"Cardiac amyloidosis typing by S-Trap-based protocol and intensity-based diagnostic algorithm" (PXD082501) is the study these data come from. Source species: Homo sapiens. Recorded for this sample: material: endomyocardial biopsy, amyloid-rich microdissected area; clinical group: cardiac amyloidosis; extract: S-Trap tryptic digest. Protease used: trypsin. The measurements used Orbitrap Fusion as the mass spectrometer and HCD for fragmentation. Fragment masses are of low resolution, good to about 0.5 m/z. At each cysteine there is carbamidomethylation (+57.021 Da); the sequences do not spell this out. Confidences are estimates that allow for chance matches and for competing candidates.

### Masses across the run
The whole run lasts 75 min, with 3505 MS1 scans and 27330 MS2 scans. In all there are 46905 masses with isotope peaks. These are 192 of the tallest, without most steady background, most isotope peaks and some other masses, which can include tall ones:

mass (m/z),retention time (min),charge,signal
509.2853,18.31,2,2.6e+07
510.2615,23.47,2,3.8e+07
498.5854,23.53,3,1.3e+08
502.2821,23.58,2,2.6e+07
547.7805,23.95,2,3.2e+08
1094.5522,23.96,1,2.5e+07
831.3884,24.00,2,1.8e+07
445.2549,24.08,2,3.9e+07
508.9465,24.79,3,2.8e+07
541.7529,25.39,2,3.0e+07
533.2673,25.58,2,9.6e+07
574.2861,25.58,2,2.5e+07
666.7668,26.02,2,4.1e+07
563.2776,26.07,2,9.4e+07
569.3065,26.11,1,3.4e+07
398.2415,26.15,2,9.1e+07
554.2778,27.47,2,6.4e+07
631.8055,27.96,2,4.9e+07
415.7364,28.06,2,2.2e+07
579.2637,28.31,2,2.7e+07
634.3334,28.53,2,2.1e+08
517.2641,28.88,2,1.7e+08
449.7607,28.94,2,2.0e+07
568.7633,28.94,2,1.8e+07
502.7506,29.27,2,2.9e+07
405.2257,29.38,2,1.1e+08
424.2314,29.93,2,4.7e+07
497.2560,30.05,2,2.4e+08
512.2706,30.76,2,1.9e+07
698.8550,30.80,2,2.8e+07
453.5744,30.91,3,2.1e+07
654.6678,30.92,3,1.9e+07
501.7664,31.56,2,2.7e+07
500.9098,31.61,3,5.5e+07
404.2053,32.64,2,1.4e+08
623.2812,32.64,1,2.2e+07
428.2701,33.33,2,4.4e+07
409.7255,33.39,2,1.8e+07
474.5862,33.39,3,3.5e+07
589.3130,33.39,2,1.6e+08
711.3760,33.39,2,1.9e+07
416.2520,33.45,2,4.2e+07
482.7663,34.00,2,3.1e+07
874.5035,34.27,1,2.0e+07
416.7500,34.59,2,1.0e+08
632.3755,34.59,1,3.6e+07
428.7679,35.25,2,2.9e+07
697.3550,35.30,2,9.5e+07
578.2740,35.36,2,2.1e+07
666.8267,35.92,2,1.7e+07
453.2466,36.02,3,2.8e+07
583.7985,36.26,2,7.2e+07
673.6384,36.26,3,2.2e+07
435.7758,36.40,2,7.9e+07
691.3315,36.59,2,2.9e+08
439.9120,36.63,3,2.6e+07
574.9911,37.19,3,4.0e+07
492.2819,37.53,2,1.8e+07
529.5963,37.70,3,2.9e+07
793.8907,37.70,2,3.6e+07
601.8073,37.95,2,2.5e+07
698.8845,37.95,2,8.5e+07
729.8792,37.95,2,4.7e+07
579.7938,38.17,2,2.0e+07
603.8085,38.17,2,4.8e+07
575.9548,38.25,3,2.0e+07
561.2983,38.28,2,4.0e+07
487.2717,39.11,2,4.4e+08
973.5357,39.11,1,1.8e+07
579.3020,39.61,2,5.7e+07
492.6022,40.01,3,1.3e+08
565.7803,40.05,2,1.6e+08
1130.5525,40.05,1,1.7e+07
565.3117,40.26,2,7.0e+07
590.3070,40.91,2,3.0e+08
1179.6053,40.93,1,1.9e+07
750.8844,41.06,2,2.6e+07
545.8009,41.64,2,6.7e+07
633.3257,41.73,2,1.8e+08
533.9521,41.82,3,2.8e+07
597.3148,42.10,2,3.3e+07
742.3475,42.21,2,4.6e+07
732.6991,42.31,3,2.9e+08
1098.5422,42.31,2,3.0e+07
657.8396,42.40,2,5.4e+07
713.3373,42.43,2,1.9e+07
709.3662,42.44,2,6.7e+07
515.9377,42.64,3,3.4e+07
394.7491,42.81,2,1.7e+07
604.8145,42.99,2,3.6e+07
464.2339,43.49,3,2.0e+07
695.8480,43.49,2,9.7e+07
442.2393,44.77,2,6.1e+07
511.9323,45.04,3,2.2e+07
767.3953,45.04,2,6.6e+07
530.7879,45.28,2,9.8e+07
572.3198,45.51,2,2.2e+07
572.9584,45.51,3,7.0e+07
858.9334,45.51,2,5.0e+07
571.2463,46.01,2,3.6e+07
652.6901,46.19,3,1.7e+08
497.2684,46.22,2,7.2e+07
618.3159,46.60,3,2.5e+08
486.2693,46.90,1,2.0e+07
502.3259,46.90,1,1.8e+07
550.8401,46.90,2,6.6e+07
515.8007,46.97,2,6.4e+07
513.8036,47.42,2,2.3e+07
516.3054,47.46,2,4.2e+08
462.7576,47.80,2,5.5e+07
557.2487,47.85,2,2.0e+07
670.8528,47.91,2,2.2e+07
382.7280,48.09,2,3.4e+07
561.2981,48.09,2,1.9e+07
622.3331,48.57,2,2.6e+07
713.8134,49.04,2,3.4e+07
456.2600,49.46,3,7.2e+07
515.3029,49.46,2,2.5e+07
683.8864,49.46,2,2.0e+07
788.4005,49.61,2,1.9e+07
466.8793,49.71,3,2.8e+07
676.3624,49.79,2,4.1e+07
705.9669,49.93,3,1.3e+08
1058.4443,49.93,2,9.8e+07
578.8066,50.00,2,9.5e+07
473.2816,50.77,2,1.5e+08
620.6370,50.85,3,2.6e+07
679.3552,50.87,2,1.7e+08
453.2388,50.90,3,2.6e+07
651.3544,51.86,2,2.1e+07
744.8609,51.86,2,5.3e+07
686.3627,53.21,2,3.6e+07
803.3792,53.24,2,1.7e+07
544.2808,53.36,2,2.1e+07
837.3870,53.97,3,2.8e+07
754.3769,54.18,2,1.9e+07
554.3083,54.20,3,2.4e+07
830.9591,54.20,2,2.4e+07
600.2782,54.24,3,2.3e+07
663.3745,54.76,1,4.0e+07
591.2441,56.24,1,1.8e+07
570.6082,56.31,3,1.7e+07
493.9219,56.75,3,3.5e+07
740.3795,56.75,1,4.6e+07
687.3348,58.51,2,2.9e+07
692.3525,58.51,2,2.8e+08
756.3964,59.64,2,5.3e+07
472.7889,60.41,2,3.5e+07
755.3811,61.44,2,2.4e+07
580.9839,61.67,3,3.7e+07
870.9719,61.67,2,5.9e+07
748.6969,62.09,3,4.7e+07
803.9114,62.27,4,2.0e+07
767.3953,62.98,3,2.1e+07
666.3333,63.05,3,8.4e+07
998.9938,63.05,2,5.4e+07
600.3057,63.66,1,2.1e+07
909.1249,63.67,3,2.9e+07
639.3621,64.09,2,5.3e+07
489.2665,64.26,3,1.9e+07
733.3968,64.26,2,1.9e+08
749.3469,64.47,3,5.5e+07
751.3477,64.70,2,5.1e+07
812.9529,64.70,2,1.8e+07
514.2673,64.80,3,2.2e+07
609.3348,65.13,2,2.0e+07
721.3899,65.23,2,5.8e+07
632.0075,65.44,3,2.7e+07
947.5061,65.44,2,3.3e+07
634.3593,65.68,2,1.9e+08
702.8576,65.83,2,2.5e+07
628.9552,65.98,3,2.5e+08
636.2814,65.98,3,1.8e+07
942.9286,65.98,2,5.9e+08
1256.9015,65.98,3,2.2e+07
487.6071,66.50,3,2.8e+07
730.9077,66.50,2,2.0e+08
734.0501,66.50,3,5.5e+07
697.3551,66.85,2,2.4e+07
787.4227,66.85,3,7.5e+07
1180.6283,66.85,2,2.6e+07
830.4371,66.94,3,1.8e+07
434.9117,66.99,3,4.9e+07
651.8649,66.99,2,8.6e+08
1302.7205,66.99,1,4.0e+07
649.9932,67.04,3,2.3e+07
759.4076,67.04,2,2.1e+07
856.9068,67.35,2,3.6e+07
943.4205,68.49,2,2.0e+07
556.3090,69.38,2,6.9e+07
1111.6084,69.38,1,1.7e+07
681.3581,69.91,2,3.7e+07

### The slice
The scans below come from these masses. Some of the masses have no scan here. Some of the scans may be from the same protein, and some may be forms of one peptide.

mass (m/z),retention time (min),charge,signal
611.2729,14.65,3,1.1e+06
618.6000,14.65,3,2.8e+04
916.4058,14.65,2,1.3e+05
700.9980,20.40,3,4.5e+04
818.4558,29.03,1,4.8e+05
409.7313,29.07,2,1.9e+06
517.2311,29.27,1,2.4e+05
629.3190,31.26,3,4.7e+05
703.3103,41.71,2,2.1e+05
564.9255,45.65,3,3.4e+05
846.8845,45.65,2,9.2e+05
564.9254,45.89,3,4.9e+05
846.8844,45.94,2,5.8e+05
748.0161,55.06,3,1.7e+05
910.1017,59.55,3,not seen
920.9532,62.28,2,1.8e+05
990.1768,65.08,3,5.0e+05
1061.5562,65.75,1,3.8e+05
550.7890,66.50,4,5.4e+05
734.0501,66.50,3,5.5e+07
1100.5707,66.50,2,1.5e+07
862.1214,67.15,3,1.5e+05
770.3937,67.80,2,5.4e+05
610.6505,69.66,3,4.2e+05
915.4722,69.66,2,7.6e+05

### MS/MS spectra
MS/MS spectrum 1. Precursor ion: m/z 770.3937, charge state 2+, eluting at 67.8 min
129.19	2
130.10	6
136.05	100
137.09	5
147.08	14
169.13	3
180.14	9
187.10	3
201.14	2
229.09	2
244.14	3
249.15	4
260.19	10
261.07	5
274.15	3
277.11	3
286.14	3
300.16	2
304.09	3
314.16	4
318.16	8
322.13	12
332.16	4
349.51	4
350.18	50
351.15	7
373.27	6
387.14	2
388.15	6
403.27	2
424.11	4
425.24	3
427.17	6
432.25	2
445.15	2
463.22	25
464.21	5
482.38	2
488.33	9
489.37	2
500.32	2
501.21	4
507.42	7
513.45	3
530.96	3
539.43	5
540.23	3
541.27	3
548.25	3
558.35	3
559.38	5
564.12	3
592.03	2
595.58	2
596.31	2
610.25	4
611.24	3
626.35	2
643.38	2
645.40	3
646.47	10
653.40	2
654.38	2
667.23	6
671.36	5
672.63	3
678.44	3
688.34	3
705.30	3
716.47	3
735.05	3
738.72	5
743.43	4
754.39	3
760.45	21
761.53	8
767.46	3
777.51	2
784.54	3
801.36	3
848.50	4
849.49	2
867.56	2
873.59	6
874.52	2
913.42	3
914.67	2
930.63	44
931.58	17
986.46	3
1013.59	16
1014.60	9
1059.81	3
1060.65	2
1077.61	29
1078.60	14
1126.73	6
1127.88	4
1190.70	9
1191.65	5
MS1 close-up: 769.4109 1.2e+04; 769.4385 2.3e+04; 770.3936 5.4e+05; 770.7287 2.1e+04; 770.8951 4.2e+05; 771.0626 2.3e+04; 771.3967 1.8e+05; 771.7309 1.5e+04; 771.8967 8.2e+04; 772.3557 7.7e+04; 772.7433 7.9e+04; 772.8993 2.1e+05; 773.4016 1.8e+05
Top hit: (fo)-SAYLM(ox)GLNSADLLK - moderate; S(fo)AYLM(ox)GLNSADLLK - very weak
The doubt is over which residue is modified.
Source protein: Myosin-7 (MYH7, P12883) (or a close relative)
Assigned peaks (best match): 136.05 is Y immonium; 350.18 is b3; 930.63 is y9; 1077.61 is y10; 463.22 is b4; 760.45 is y7; 931.58 is y9 13C; 1078.60 is y10 13C; 147.08 is y1; 322.13 is a3; 646.47 is y6; 260.19 is y2; 1190.70 is y11; 488.33 is y4; 351.15 is b3 13C; 873.59 is y8; 373.27 is y3; 667.23 is b6; 130.10 is y1-NH3; 464.21 is b4 13C; 1191.65 is y11 13C; 559.38 is y5; 610.25 is b5; 743.43 is y7-NH3; 332.16 is b3-H2O; 187.10 is b2; 169.13 is b2-H2O; 489.37 is y4 13C; 874.52 is y8 13C; 445.15 is b4-H2O

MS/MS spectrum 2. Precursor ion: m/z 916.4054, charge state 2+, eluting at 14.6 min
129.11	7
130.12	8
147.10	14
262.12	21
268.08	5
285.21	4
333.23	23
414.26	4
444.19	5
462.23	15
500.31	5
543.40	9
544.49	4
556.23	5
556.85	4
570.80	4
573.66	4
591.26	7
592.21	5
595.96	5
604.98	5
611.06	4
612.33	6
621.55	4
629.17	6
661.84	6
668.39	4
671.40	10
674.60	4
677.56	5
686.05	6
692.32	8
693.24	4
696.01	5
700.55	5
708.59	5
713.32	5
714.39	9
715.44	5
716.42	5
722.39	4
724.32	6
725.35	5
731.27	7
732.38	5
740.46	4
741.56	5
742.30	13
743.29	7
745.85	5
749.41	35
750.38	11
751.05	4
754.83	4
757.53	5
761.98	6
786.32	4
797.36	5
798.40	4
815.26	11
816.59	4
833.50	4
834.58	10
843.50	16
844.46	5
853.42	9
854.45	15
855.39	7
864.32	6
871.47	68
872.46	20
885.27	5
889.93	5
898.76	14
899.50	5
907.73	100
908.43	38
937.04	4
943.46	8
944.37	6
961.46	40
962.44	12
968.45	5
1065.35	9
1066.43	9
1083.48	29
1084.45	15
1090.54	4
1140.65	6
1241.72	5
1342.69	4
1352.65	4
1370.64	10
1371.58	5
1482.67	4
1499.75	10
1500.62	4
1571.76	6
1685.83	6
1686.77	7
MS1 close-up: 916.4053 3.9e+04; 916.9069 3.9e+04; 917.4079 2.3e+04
Top hit: QREEQAEPDGTEEADK - very strong
Source protein: Myosin-7 (MYH7, P12883)
Assigned peaks: 907.73 is prec-H2O^2+; 871.47 is b7; 961.46 is y9; 749.41 is y7; 1083.48 is b9; 333.23 is y3; 262.12 is y2; 872.46 is b7 13C; 854.45 is b7-NH3; 462.23 is y4; 1084.45 is b9 13C; 147.10 is y1; 742.30 is b6; 962.44 is y9 13C; 750.38 is y7 13C; 834.58 is b15-H2O^2+; 1370.64 is b12; 671.40 is b5; 1499.75 is b13; 853.42 is b7-H2O; 543.40 is b4; 1066.43 is b9-NH3; 714.39 is a6; 692.32 is y6; 130.12 is y1-NH3; 943.46 is y9-H2O; 129.11 is y1-H2O; 855.39 is b7-NH3 13C; 591.26 is y5; 731.27 is y7-H2O; 1686.77 is y15-NH3; 743.29 is b6 13C; 864.32 is y8; 724.32 is b6-H2O; 1140.65 is b10; 1241.72 is b11; 444.19 is y4-H2O; 1371.58 is b12 13C; 968.45 is b8; 1500.62 is b13 13C; 693.24 is y6 13C; 1090.54 is y10; 544.49 is b4 13C; 414.26 is b3; 285.21 is b2; 1352.65 is b12-H2O; 1482.67 is b13-NH3

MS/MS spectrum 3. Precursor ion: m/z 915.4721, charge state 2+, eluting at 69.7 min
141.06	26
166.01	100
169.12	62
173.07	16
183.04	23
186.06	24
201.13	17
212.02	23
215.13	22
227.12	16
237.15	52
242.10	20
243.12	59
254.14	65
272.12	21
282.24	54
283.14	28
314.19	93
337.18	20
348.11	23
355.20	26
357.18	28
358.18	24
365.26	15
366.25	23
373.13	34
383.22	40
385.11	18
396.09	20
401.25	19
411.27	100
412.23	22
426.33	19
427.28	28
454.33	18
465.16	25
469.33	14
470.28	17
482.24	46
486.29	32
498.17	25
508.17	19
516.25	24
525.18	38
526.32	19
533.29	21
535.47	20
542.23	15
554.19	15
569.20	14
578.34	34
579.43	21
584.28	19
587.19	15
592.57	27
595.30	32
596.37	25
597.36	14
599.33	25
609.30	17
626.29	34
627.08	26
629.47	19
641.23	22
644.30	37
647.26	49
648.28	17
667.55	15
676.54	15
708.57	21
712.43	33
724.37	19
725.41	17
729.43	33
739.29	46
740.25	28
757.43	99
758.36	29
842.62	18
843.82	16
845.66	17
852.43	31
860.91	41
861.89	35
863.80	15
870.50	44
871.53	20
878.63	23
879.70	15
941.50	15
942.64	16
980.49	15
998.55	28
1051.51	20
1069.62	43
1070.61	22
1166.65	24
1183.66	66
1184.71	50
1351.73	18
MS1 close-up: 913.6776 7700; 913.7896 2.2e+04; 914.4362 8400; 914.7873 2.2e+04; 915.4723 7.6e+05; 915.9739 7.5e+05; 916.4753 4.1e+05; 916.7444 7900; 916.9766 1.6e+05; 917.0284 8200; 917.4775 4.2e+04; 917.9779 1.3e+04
Top hit: GTLEDQIIQANPALEAF - very strong
Source protein: Myosin-7 (MYH7, P12883) (or a close relative)
Assigned peaks: 166.01 is y1; 757.43 is b7; 1183.66 is b11; 254.14 is b3-H2O; 237.15 is y2; 1184.71 is b11 13C; 647.26 is y6; 870.50 is b8; 1069.62 is b10; 383.22 is b4-H2O; 644.30 is b6; 626.29 is b6-H2O; 729.43 is a7; 758.36 is b7 13C; 998.55 is b9; 141.06 is b2-H2O; 498.17 is b5-H2O; 516.25 is b5; 1166.65 is b11-NH3; 366.25 is y3; 1070.61 is b10 13C; 272.12 is b3; 1051.51 is b10-H2O; 871.53 is b8 13C; 401.25 is b4; 1351.73 is b13; 648.28 is y6 13C; 980.49 is b9-H2O

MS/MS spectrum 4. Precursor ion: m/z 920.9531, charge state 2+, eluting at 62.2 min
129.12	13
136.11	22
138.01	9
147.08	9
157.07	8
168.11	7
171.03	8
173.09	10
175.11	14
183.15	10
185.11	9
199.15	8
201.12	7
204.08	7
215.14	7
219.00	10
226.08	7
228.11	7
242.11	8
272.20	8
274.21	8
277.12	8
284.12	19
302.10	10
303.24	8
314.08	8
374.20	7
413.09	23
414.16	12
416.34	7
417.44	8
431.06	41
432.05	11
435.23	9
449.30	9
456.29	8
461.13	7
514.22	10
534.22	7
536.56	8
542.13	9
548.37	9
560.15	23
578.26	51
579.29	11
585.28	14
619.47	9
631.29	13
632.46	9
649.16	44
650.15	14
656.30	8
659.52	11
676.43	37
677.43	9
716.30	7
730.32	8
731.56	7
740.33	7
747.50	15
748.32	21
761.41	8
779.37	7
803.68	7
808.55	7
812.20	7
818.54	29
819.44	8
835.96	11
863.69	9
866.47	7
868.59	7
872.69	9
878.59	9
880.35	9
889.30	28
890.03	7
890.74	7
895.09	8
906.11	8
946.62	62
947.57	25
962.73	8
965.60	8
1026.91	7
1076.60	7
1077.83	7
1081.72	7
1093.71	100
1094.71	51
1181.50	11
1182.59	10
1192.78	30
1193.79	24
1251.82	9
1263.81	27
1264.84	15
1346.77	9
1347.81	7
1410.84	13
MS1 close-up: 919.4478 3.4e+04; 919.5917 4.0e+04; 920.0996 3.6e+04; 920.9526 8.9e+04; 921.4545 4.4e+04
Top hit: (ac)-GDSEM(ox)AVFGAAAPYLRK - very strong
Source protein: Myosin-7 (MYH7, P12883)
Assigned peaks: 1093.71 is y10; 946.62 is y9; 578.26 is b5; 1094.71 is y10 13C; 649.16 is b6; 431.06 is b4; 676.43 is y5; 1192.78 is y11; 818.54 is y7; 1263.81 is y12; 947.57 is y9 13C; 1193.79 is y11 13C; 560.15 is b5-H2O; 413.09 is b4-H2O; 136.11 is Y immonium; 748.32 is b7; 284.12 is b3-H2O; 1264.84 is y12 13C; 747.50 is y6; 650.15 is b6 13C; 631.29 is b6-H2O; 1410.84 is y13; 129.12 is y1-H2O; 432.05 is b4 13C; 659.52 is y5-NH3; 302.10 is b3; 147.08 is y1; 677.43 is y5 13C; 303.24 is y2; 274.21 is a3; 819.44 is y7 13C; 730.32 is b7-H2O; 215.14 is b2; 416.34 is y3

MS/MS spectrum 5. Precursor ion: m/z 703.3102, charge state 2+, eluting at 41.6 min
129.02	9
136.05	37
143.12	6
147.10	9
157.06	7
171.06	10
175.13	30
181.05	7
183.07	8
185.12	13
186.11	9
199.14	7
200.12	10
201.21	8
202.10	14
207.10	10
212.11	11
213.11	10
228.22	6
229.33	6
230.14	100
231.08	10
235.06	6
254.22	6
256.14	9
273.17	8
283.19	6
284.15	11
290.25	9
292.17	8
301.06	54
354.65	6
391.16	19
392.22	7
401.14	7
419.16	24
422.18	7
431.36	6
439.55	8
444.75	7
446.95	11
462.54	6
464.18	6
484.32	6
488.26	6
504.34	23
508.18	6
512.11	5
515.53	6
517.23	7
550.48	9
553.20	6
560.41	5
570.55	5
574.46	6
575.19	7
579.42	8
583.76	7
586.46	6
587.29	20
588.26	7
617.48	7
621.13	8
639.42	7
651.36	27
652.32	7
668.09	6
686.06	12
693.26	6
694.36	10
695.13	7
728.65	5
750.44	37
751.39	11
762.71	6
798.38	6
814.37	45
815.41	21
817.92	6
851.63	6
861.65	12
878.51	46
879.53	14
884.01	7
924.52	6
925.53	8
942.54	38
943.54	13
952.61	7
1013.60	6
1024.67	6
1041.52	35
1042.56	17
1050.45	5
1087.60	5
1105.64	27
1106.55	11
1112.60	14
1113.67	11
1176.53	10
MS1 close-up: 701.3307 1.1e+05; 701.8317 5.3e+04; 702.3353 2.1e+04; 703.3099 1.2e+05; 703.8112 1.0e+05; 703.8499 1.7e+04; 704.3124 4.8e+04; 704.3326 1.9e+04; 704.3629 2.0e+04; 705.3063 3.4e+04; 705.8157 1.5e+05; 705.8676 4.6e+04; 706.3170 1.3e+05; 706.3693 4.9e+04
Top hit: DNAYQYM(ox)LTDR - very strong
Source protein: Myosin-7 (MYH7, P12883) (or a close relative)
Assigned peaks: 230.14 is b2; 301.06 is b3; 814.37 is y6; 942.54 is y7; 136.05 is Y immonium; 175.13 is y1; 1105.64 is y8; 651.36 is y5; 504.34 is y4; 815.41 is y6 13C; 391.16 is y3; 202.10 is a2; 943.54 is y7 13C; 1106.55 is y8 13C; 212.11 is b2-H2O; 284.15 is b3-NH3; 1176.53 is y9; 694.36 is prec-H2O^2+; 290.25 is y2; 925.53 is y7-NH3; 157.06 is y1-H2O; 392.22 is y3 13C; 652.32 is y5 13C; 575.19 is b5-NH3; 924.52 is y7-H2O; 464.18 is b4; 283.19 is b3-H2O; 1087.60 is y8-H2O

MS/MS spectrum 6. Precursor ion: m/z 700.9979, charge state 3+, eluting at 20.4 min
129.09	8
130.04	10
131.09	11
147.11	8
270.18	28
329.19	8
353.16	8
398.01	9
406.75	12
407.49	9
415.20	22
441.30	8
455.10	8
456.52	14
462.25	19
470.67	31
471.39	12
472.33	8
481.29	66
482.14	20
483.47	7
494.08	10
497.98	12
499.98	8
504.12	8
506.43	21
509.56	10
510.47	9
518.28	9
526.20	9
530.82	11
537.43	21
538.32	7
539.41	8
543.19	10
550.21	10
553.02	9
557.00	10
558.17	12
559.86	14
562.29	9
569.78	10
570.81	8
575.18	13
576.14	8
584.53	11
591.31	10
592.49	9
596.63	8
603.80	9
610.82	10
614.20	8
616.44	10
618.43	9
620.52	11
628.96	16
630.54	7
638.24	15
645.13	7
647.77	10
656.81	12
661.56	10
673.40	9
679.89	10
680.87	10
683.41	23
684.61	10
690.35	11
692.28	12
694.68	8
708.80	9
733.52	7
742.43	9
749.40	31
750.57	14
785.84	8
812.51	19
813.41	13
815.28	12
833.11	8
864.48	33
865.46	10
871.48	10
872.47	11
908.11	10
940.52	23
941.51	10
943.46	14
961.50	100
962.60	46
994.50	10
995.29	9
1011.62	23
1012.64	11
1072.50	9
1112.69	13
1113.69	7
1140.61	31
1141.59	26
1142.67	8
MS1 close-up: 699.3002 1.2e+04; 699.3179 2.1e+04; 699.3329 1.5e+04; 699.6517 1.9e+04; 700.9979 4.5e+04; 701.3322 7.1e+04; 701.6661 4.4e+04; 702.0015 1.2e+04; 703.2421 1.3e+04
Compared with scan 2, the neutral mass is about 269.18 Da heavier. Shared peaks include scan 2's y1, y4, y5, y6, y7, y8 and y9. Moved by the same mass: scan 2's b3 to 683.41 (b5 here), b4 to 812.51 (b6 here), b5 to 940.52 (b7 here), b6 to 1011.62 (b8 here), b7 to 1140.61 (b9 here).
Top hit: LK(fo)QREEQAEPDGTEEADK - moderate; (fo)-LKQREEQAEPDGTEEADK - very weak
The doubt is over which residue is modified.
Source protein: Myosin-7 (MYH7, P12883)
Assigned peaks (best match): 961.50 is y9; 481.29 is y9^2+; 962.60 is y9 13C; 864.48 is y8; 1140.61 is b9; 749.40 is y7; 470.67 is b12^3+ or b7^2+; 270.18 is b2; 1141.59 is b9 13C; 940.52 is b7; 1011.62 is b8; 683.41 is b5; 506.43 is b8^2+; 812.51 is b6; 462.25 is y4; 750.57 is y7 13C; 813.41 is b6 13C; 406.75 is b6^2+; 692.28 is y6; 1012.64 is b8 13C; 941.51 is b7 13C; 865.46 is y8 13C; 591.31 is y5; 994.50 is y17^2+ or b8-NH3; 147.11 is y1; 645.13 is y12^2+

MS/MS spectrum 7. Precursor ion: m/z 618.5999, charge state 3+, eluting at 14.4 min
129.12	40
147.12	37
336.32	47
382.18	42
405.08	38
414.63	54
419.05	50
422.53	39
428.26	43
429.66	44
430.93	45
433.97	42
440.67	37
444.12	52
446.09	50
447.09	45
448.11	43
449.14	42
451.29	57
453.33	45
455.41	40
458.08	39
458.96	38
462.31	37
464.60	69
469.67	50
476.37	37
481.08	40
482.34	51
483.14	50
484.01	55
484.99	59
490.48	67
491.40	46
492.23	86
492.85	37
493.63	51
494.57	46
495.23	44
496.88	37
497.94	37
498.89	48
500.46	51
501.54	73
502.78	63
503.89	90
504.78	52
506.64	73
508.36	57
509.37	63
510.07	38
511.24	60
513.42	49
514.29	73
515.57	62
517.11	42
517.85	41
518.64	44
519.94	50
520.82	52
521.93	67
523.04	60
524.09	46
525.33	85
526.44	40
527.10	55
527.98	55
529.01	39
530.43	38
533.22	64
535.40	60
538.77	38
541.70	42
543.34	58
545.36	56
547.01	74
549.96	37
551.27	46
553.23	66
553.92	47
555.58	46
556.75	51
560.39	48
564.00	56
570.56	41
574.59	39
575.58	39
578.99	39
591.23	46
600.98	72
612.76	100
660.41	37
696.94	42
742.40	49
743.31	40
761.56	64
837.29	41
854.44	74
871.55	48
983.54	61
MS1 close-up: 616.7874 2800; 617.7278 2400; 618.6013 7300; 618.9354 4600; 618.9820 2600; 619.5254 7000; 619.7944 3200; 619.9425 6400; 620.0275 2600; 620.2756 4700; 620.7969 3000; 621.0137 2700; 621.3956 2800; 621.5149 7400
Relative to scan 2, the neutral mass is about 21.98 Da heavier. Shared peaks include scan 2's b4, b6, b7, y1 and y4. Moved by the same mass: scan 2's y9 to 983.54.
Top hit: QREEQAEPDGTEEADK with a sodium ion in place of a proton (+21.982 Da) (unlocalised) - strong
Source protein: Myosin-7 (MYH7, P12883)
Assigned peaks: 492.23 is y9^2+; 761.56 is b13^2+; 983.54 is y9; 484.99 is b8^2+; 543.34 is b4; 556.75 is y10^2+; 742.40 is b6; 871.55 is b7; 696.94 is b12^2+; 462.31 is y4; 147.12 is y1

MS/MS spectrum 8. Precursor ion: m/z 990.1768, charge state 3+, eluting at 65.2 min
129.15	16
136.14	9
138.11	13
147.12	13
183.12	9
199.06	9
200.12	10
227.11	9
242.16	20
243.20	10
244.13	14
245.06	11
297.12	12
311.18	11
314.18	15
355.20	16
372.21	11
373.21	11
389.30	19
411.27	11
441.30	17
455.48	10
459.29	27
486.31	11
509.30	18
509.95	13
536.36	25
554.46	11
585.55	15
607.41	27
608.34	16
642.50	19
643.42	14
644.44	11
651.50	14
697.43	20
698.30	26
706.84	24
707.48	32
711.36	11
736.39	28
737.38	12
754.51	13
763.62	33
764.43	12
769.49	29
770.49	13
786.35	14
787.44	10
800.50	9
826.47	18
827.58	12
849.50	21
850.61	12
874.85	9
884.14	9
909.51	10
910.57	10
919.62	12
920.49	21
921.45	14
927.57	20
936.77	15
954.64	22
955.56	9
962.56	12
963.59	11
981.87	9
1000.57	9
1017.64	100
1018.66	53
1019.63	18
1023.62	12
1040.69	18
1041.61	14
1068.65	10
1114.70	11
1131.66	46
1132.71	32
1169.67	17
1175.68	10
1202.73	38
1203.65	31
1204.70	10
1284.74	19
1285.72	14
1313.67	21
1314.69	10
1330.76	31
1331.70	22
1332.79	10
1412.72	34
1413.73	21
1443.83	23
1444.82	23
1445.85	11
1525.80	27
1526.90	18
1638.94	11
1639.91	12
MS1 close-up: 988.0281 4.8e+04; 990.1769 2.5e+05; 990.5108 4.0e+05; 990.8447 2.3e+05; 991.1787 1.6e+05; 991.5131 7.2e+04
Top hit: KDQSPGK(fo)GTLEDQIIQANPALEAFGNAK - strong
Source protein: Myosin-7 (MYH7, P12883)
Assigned peaks: 1017.64 is y10; 1018.66 is y10 13C; 1131.66 is y11; 1202.73 is y12; 1412.72 is b13; 763.62 is b14^2+; 1132.71 is y11 13C; 1330.76 is y13; 1203.65 is y12 13C; 769.49 is b7; 736.39 is y7; 607.41 is y6; 1525.80 is b14; 459.29 is b4; 536.36 is y5; 1444.82 is y14 13C; 1443.83 is y14; 1331.70 is y13 13C; 920.49 is y9; 849.50 is y8; 1413.73 is b13 13C; 927.57 is b9; 389.30 is y4; 1284.74 is b12; 509.30 is y10^2+ or b14^3+; 826.47 is b8; 1040.69 is b10; 1526.90 is b14 13C; 441.30 is b4-H2O; 1169.67 is b11; 129.15 is y1-H2O; 355.20 is b3-NH3; 585.55 is b11^2+; 1041.61 is b10 13C; 921.45 is y9 13C; 244.13 is b2; 1285.72 is b12 13C; 147.12 is y1; 770.49 is b7 13C; 754.51 is b14-H2O^2+; 827.58 is b8 13C; 919.62 is b17^2+; 737.38 is y7 13C; 1023.62 is b10-NH3; 1639.91 is b15 13C; 850.61 is y8 13C; 1638.94 is b15; 910.57 is b17-H2O^2+ or b9-NH3; 909.51 is b9-H2O or y26^3+; 884.14 is b16^2+; 1000.57 is y10-NH3

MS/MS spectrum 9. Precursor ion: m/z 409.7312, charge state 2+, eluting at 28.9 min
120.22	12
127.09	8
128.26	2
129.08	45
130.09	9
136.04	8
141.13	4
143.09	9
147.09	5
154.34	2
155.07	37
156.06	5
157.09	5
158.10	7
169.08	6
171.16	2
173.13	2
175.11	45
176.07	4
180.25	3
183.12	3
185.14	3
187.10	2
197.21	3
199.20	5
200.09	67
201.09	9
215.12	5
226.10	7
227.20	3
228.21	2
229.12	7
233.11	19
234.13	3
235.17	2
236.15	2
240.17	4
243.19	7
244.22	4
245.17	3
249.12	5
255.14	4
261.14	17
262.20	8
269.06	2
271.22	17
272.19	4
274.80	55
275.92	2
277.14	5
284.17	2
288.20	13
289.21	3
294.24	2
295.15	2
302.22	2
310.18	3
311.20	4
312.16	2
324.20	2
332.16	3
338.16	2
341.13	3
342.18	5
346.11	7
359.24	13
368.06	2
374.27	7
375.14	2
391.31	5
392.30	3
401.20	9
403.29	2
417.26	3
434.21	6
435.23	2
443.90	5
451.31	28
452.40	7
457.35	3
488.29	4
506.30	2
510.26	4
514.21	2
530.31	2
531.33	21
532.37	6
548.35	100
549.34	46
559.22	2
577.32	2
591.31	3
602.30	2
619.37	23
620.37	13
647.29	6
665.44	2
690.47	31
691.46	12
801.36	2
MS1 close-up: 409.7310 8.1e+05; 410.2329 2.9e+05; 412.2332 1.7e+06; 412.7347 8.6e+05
Top hit: GAAAPYLR - very strong
Source protein: Myosin-7 (MYH7, P12883)
Assigned peaks: 548.35 is y4; 200.09 is b3; 274.80 is y4^2+; 549.34 is y4 13C; 129.08 is b2; 175.11 is y1; 690.47 is y6; 451.31 is y3; 619.37 is y5; 531.33 is b6 or y4-NH3; 271.22 is b4 or y2-NH3; 288.20 is y2; 691.46 is y6 13C; 136.04 is Y immonium; 452.40 is y3 13C; 158.10 is y1-NH3; 157.09 is y1-H2O

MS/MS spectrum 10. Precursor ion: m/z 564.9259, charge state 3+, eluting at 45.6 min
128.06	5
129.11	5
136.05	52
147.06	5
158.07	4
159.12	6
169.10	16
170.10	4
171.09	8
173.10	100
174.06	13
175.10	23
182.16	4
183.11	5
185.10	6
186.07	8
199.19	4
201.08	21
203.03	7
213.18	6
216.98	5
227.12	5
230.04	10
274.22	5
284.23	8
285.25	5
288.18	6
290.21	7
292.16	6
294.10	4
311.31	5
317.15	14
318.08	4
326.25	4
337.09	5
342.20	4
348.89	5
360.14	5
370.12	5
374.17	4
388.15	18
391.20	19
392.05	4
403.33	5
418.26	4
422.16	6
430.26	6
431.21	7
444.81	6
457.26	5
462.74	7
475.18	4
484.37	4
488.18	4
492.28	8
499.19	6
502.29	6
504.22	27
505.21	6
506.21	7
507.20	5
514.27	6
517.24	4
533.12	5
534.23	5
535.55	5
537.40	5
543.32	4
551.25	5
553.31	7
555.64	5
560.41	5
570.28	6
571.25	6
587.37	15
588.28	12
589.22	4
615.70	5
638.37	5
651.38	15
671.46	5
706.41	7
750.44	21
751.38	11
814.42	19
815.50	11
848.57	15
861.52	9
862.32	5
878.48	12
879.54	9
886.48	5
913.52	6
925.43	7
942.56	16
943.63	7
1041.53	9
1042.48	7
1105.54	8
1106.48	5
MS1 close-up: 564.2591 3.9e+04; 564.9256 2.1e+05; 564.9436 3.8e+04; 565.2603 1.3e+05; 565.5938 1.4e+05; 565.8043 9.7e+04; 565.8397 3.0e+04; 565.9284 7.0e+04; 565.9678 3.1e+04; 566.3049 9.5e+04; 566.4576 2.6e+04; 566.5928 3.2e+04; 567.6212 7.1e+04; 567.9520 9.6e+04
Compared with scan 5, this peptide measures about 287.15 Da heavier. Shared peaks include that scan's y1, y2, y3, y4, y5, y6, y7 and y8. Moved by the same mass: scan 5's b2 to 517.24 (b5 here).
Top hit: SISDNAYQYM(ox)LTDR - very strong
Source protein: Myosin-7 (MYH7, P12883) (or a close relative)
Assigned peaks: 173.10 is a2; 136.05 is Y immonium; 504.22 is y4; 175.10 is y1; 201.08 is b2; 814.42 is y6; 391.20 is y3; 942.56 is y7; 651.38 is y5; 815.50 is y6 13C; 1105.54 is y8; 290.21 is y2; 553.31 is y8^2+; 943.63 is y7 13C; 571.25 is b6-NH3; 288.18 is b3; 570.28 is b6-H2O; 505.21 is y4 13C; 1106.48 is y8 13C; 183.11 is b2-H2O; 392.05 is y3 13C; 374.17 is y3-NH3; 517.24 is b5

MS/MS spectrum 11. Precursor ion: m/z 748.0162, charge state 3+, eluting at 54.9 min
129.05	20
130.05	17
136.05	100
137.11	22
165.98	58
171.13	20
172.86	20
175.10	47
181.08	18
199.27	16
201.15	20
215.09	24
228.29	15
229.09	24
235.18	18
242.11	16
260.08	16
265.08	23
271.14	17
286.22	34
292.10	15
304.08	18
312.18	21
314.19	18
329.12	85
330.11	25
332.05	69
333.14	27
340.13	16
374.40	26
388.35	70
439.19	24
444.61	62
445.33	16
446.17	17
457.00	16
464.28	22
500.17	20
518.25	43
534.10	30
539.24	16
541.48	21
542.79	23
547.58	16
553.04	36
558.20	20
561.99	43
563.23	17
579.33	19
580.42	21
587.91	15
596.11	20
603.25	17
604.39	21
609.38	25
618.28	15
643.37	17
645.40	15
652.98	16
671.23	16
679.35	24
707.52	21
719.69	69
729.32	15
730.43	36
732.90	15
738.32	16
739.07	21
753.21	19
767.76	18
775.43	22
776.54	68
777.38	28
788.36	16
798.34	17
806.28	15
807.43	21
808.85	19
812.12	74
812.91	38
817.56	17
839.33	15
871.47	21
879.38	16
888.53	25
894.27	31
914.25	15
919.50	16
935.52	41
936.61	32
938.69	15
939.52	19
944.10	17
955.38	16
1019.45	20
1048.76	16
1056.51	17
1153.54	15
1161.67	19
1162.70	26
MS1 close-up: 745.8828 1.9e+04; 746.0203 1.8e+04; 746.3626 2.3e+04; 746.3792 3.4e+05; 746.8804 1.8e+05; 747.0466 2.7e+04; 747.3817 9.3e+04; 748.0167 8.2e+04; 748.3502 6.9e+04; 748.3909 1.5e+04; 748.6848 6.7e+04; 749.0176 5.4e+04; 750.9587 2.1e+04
Top hit: RSEAPPHIFSISDNAYQYM(ox) - very strong
Source protein: Myosin-7 (MYH7, P12883) (or a close relative)
Assigned peaks: 136.05 is Y immonium; 329.12 is y2; 812.12 is b15^2+; 388.35 is b7^2+; 719.69 is b13^2+; 776.54 is b14^2+; 165.98 is y1; 561.99 is b10^2+; 518.25 is b9^2+ or b14^3+; 935.52 is y16^2+; 888.53 is b8; 439.19 is y3-H2O; 775.43 is b7; 871.47 is b8-NH3; 129.05 is a1; 603.25 is y4-NH3; 271.14 is b5^2+; 457.00 is y3; 618.28 is b11^2+

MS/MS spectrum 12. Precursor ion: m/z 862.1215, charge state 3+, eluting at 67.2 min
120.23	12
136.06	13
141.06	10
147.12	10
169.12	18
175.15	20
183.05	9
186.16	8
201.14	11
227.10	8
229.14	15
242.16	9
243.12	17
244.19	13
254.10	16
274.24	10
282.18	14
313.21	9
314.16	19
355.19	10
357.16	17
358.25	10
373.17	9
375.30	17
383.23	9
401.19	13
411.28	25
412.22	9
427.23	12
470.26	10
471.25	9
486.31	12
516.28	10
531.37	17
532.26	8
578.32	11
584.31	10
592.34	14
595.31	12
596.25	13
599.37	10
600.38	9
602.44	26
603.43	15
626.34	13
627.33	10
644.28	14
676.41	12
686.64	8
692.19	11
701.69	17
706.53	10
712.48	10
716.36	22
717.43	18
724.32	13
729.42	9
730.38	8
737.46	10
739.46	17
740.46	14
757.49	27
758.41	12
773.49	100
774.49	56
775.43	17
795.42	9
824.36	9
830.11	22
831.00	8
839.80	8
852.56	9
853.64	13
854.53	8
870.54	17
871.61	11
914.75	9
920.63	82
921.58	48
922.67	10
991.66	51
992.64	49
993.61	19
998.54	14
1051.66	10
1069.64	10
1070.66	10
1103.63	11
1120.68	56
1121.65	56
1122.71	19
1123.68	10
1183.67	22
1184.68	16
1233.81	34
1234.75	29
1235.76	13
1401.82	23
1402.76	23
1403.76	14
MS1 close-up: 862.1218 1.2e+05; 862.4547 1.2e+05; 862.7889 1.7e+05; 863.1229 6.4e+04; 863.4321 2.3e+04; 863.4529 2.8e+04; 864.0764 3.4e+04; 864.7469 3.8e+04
Compared with scan 3, the neutral mass is about 754.41 Da heavier. The peaks in common include scan 3's b4, b5, b6, b7, b8, b9, b10 and b11. Moved by the same mass: scan 3's y1 to 920.63 (y8 here), y2 to 991.66 (y9 here), y3 to 1120.68 (y10 here), y6 to 1401.82 (y13 here).
Top hit: GTLEDQIIQANPALEAFGNAK(fo)TVR - strong
Source protein: Myosin-7 (MYH7, P12883) (or a close relative)
Assigned peaks: 773.49 is y7; 920.63 is y8; 1120.68 is y10; 774.49 is y7 13C; 991.66 is y9; 921.58 is y8 13C; 1233.81 is y11; 1234.75 is y11 13C; 757.49 is b7; 602.44 is y5; 1402.76 is y13 13C; 1401.82 is y13; 1183.67 is b11; 716.36 is y6; 175.15 is y1; 870.54 is b8; 531.37 is y4; 375.30 is y3; 701.69 is y13^2+; 739.46 is b7-H2O; 1184.68 is b11 13C; 998.54 is b9; 644.28 is b6; 626.34 is b6-H2O; 401.19 is b4; 676.41 is b13^2+; 120.23 is F immonium; 871.61 is b8 13C; 1103.63 is y10-NH3; 516.28 is b5; 1069.64 is b10; 274.24 is y2; 914.75 is y17^2+; 852.56 is b8-H2O; 383.23 is b4-H2O

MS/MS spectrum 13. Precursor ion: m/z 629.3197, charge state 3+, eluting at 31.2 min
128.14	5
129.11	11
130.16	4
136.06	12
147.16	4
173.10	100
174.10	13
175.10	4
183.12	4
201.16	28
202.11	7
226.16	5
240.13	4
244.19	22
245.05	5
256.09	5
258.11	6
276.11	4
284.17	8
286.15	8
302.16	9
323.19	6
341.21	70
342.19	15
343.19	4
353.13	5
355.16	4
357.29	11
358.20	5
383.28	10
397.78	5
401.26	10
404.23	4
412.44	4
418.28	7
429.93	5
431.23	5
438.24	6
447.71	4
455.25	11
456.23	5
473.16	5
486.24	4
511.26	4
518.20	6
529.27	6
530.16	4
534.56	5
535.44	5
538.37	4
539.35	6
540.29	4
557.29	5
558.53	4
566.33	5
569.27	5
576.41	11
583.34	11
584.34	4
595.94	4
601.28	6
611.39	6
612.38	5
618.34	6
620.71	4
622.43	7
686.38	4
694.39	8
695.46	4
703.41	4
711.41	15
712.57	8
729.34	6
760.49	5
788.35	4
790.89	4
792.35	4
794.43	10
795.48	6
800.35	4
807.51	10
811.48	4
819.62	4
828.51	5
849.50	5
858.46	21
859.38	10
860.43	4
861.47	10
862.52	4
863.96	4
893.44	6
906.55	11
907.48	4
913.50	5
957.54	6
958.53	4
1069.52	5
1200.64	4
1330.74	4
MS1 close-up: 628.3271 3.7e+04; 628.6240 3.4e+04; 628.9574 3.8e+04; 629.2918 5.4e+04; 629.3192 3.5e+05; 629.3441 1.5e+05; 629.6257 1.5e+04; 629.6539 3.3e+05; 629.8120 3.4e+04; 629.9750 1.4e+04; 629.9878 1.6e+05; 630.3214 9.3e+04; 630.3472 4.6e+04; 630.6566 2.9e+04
Top hit: TVTVK(fo)EDQVM(ox)QQNPPK - strong
Source protein: Myosin-7 (MYH7, P12883)
Assigned peaks: 173.10 is a2; 341.21 is y3; 201.16 is b2; 244.19 is y2; 858.46 is y7; 711.41 is y6; 455.25 is y4; 583.34 is y5; 129.11 is y1-H2O; 401.26 is b4; 859.38 is y7 13C; 383.28 is b4-H2O; 861.47 is b15-H2O^2+; 302.16 is b3; 694.39 is y6-NH3; 284.17 is b3-H2O; 712.57 is y6 13C; 438.24 is y4-NH3; 957.54 is y8; 323.19 is y3-H2O; 539.35 is b5-H2O; 226.16 is y2-H2O; 566.33 is y5-NH3; 557.29 is b5; 1200.64 is y10; 958.53 is y8 13C; 584.34 is y5 13C; 183.12 is b2-H2O; 686.38 is b6; 695.46 is y6-NH3 13C; 147.16 is y1

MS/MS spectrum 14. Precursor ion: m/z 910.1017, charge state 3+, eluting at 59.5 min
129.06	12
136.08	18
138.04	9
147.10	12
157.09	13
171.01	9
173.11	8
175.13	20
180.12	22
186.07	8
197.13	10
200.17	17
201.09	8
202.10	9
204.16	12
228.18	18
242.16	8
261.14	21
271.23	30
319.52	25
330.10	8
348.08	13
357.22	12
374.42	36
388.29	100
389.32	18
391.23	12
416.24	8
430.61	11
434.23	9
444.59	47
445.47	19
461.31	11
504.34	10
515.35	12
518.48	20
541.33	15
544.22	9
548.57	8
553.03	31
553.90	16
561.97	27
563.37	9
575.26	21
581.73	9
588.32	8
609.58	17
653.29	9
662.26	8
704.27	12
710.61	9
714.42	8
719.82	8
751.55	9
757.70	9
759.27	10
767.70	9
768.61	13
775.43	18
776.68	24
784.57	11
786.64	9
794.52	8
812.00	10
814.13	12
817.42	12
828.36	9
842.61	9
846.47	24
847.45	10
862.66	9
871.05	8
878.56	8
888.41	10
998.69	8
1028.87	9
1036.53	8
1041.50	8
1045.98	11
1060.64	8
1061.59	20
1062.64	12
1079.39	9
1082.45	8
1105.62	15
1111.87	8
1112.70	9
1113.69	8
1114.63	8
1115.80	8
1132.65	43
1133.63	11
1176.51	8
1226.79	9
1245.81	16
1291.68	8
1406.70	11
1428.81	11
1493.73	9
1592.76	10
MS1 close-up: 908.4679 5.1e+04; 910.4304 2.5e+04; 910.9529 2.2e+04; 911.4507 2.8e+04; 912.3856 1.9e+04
Relative to scan 11, the neutral mass is about 486.26 Da heavier. Recurring here: scan 11's b5^2+, b7, b7^2+, b8 and b10^2+.
Top hit: RSEAPPHIFSISDN(deam)AYQYM(ox)LTDR - strong; RSEAPPHIFSISDNAYQYM(ox)LTDR picked at isotope +1 - very weak
The extra dalton could be deamidation or an isotope peak.
Source protein: Myosin-7 (MYH7, P12883) (or a close relative)
Assigned peaks (best match): 388.29 is b7^2+; 444.59 is b8^2+ or b4; 553.03 is b10-H2O^2+ or y8^2+; 271.23 is b5^2+; 561.97 is b10^2+; 175.13 is y1; 518.48 is b9^2+ or b14^3+; 136.08 is Y immonium; 775.43 is b7; 541.33 is b5; 1105.62 is y8; 157.09 is y1-H2O; 129.06 is a1; 391.23 is y3; 1045.98 is y17^2+; 1406.70 is y11; 888.41 is b8; 504.34 is y4; 1493.73 is y12; 1291.68 is y10; 662.26 is b12^2+; 1176.51 is y9

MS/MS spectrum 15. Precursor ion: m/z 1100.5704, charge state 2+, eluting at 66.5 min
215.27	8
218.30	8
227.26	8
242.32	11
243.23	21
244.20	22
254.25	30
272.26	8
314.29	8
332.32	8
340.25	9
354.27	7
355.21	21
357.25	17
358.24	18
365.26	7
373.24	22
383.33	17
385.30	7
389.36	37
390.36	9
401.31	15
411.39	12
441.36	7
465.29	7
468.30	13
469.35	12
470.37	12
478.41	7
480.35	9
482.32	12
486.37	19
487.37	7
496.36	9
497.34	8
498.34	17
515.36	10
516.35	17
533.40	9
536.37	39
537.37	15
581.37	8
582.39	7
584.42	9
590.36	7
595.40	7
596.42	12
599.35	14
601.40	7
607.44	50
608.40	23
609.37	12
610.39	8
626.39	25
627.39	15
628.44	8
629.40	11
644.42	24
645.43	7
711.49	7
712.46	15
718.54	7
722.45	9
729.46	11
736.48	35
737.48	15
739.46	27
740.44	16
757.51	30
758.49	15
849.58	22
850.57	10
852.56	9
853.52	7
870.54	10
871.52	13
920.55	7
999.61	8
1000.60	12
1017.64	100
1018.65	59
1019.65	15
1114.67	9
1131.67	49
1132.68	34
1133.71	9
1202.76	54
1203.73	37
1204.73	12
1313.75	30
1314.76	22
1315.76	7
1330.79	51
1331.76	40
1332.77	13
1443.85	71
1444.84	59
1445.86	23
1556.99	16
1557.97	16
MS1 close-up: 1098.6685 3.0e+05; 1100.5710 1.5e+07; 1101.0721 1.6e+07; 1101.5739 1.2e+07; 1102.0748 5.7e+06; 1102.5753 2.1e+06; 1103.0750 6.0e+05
Against scan 3, the neutral mass is about 370.20 Da heavier. Shared peaks include that scan's b3, b4, b5, b6, b7 and b8. Shifted by that mass: scan 3's y1 to 536.37 (y5 here), y2 to 607.44 (y6 here), y3 to 736.48 (y7 here), y6 to 1017.64 (y10 here).
Top hit: GTLEDQIIQANPALEAFGNAK - very strong
Source protein: Myosin-7 (MYH7, P12883) (or a close relative)
Assigned peaks: 1017.64 is y10; 1443.85 is y14; 1444.84 is y14 13C; 1018.65 is y10 13C; 1202.76 is y12; 1330.79 is y13; 607.44 is y6; 1131.67 is y11; 1331.76 is y13 13C; 536.37 is y5; 1203.73 is y12 13C; 389.36 is y4; 736.48 is y7; 1132.68 is y11 13C; 254.25 is b3-H2O; 757.51 is b7; 1313.75 is y13-NH3; 739.46 is b7-H2O; 626.39 is b6-H2O; 644.42 is b6; 608.40 is y6 13C; 1314.76 is y13-NH3 13C; 373.24 is a4; 849.58 is y8; 244.20 is a3; 498.34 is b5-H2O; 383.33 is b4-H2O; 516.35 is b5; 1556.99 is y15; 1557.97 is y15 13C; 537.37 is y5 13C; 401.31 is b4; 758.49 is b7 13C; 737.48 is y7 13C; 1000.60 is y10-NH3; 729.46 is a7; 850.57 is y8 13C; 870.54 is b8; 722.45 is y14^2+; 852.56 is b8-H2O; 390.36 is y4 13C; 1114.67 is y11-NH3; 332.32 is y3; 218.30 is y2; 272.26 is b3; 999.61 is y10-H2O; 314.29 is y3-H2O; 645.43 is b6 13C; 590.36 is y6-NH3; 920.55 is y9; 718.54 is y7-H2O

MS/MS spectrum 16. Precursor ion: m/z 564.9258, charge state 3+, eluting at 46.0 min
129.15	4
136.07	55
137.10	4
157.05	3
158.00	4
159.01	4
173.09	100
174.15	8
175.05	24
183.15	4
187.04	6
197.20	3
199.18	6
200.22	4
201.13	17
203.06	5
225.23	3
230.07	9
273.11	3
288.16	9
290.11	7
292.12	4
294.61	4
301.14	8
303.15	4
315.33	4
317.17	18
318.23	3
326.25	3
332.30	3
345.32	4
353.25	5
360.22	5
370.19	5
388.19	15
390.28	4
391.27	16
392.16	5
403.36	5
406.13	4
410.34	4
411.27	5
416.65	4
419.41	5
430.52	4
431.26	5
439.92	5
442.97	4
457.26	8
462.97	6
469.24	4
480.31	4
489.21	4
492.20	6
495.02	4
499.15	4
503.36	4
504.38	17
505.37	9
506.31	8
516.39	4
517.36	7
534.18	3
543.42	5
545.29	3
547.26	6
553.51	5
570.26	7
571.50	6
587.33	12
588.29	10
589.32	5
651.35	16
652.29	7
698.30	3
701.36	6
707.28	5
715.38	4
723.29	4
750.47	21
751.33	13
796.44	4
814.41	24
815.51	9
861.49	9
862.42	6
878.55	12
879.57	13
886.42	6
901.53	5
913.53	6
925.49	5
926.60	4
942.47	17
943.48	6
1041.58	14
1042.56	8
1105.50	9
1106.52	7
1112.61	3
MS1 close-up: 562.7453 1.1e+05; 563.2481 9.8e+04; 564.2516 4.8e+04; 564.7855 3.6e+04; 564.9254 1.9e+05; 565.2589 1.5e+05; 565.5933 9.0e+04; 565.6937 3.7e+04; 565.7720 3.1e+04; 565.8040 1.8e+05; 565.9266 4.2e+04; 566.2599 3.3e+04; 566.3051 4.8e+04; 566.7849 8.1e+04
Same precursor as scan 10 and at about the same time. Shared peaks include that scan's y1, y2, y3, y4, y5, y6, y7 and y8.
Top hit: SISDNAYQYM(ox)LTDR - very strong
Source protein: Myosin-7 (MYH7, P12883) (or a close relative)
Assigned peaks: 173.09 is a2; 136.07 is Y immonium; 814.41 is y6; 175.05 is y1; 504.38 is y4; 201.13 is b2; 942.47 is y7; 651.35 is y5; 391.27 is y3; 815.51 is y6 13C; 1105.50 is y8; 288.16 is b3; 861.49 is b8-H2O; 652.29 is y5 13C; 290.11 is y2; 570.26 is b6-H2O; 1106.52 is y8 13C; 943.48 is y7 13C; 392.16 is y3 13C; 183.15 is b2-H2O; 796.44 is y6-H2O; 273.11 is y2-NH3

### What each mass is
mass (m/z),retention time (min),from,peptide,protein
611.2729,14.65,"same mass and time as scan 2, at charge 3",QREEQAEPDGTEEADK,MYH7
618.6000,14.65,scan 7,"QREEQAEPDGTEEADK and a sodium ion in place of a proton (+21.982 Da), position not fixed by the fragments",MYH7
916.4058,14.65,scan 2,QREEQAEPDGTEEADK,MYH7
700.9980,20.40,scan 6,LK(fo)QREEQAEPDGTEEADK (site uncertain),MYH7
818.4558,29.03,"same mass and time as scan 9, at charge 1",GAAAPYLR,MYH7
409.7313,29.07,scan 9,GAAAPYLR,MYH7
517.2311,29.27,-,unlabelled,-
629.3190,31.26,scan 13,TVTVK(fo)EDQVM(ox)QQNPPK,MYH7
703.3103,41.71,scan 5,DNAYQYM(ox)LTDR,MYH7 (or a close relative)
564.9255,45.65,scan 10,SISDNAYQYM(ox)LTDR,MYH7 (or a close relative)
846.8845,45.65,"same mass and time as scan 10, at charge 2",SISDNAYQYM(ox)LTDR,MYH7 (or a close relative)
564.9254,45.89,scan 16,SISDNAYQYM(ox)LTDR,MYH7 (or a close relative)
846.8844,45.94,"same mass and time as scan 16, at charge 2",SISDNAYQYM(ox)LTDR,MYH7 (or a close relative)
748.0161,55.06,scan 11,RSEAPPHIFSISDNAYQYM(ox),MYH7 (or a close relative)
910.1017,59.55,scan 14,RSEAPPHIFSISDN(deam)AYQYM(ox)LTDR,MYH7 (or a close relative)
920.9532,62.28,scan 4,(ac)-GDSEM(ox)AVFGAAAPYLRK,MYH7
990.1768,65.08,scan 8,KDQSPGK(fo)GTLEDQIIQANPALEAFGNAK,MYH7
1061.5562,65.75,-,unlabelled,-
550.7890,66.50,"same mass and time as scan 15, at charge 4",GTLEDQIIQANPALEAFGNAK,MYH7 (or a close relative)
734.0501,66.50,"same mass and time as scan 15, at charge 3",GTLEDQIIQANPALEAFGNAK,MYH7 (or a close relative)
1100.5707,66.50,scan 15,GTLEDQIIQANPALEAFGNAK,MYH7 (or a close relative)
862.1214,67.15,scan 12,GTLEDQIIQANPALEAFGNAK(fo)TVR,MYH7 (or a close relative)
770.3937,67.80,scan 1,(fo)-SAYLM(ox)GLNSADLLK (site uncertain),MYH7 (or a close relative)
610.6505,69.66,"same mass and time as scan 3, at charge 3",GTLEDQIIQANPALEAF,MYH7 (or a close relative)
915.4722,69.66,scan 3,GTLEDQIIQANPALEAF,MYH7 (or a close relative)

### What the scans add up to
- Scans 1, 2, 3, 4, 5, 6, 7, 8, 9, 10, 11, 12, 13, 14, 15 and 16: 14 peptides of Myosin-7 (MYH7, P12883). These scans cover residues 2-18, 68-83, 147-169, 207-237 and 366-397 of its 1935 residues. 8 of the peptides could also come from a close relative.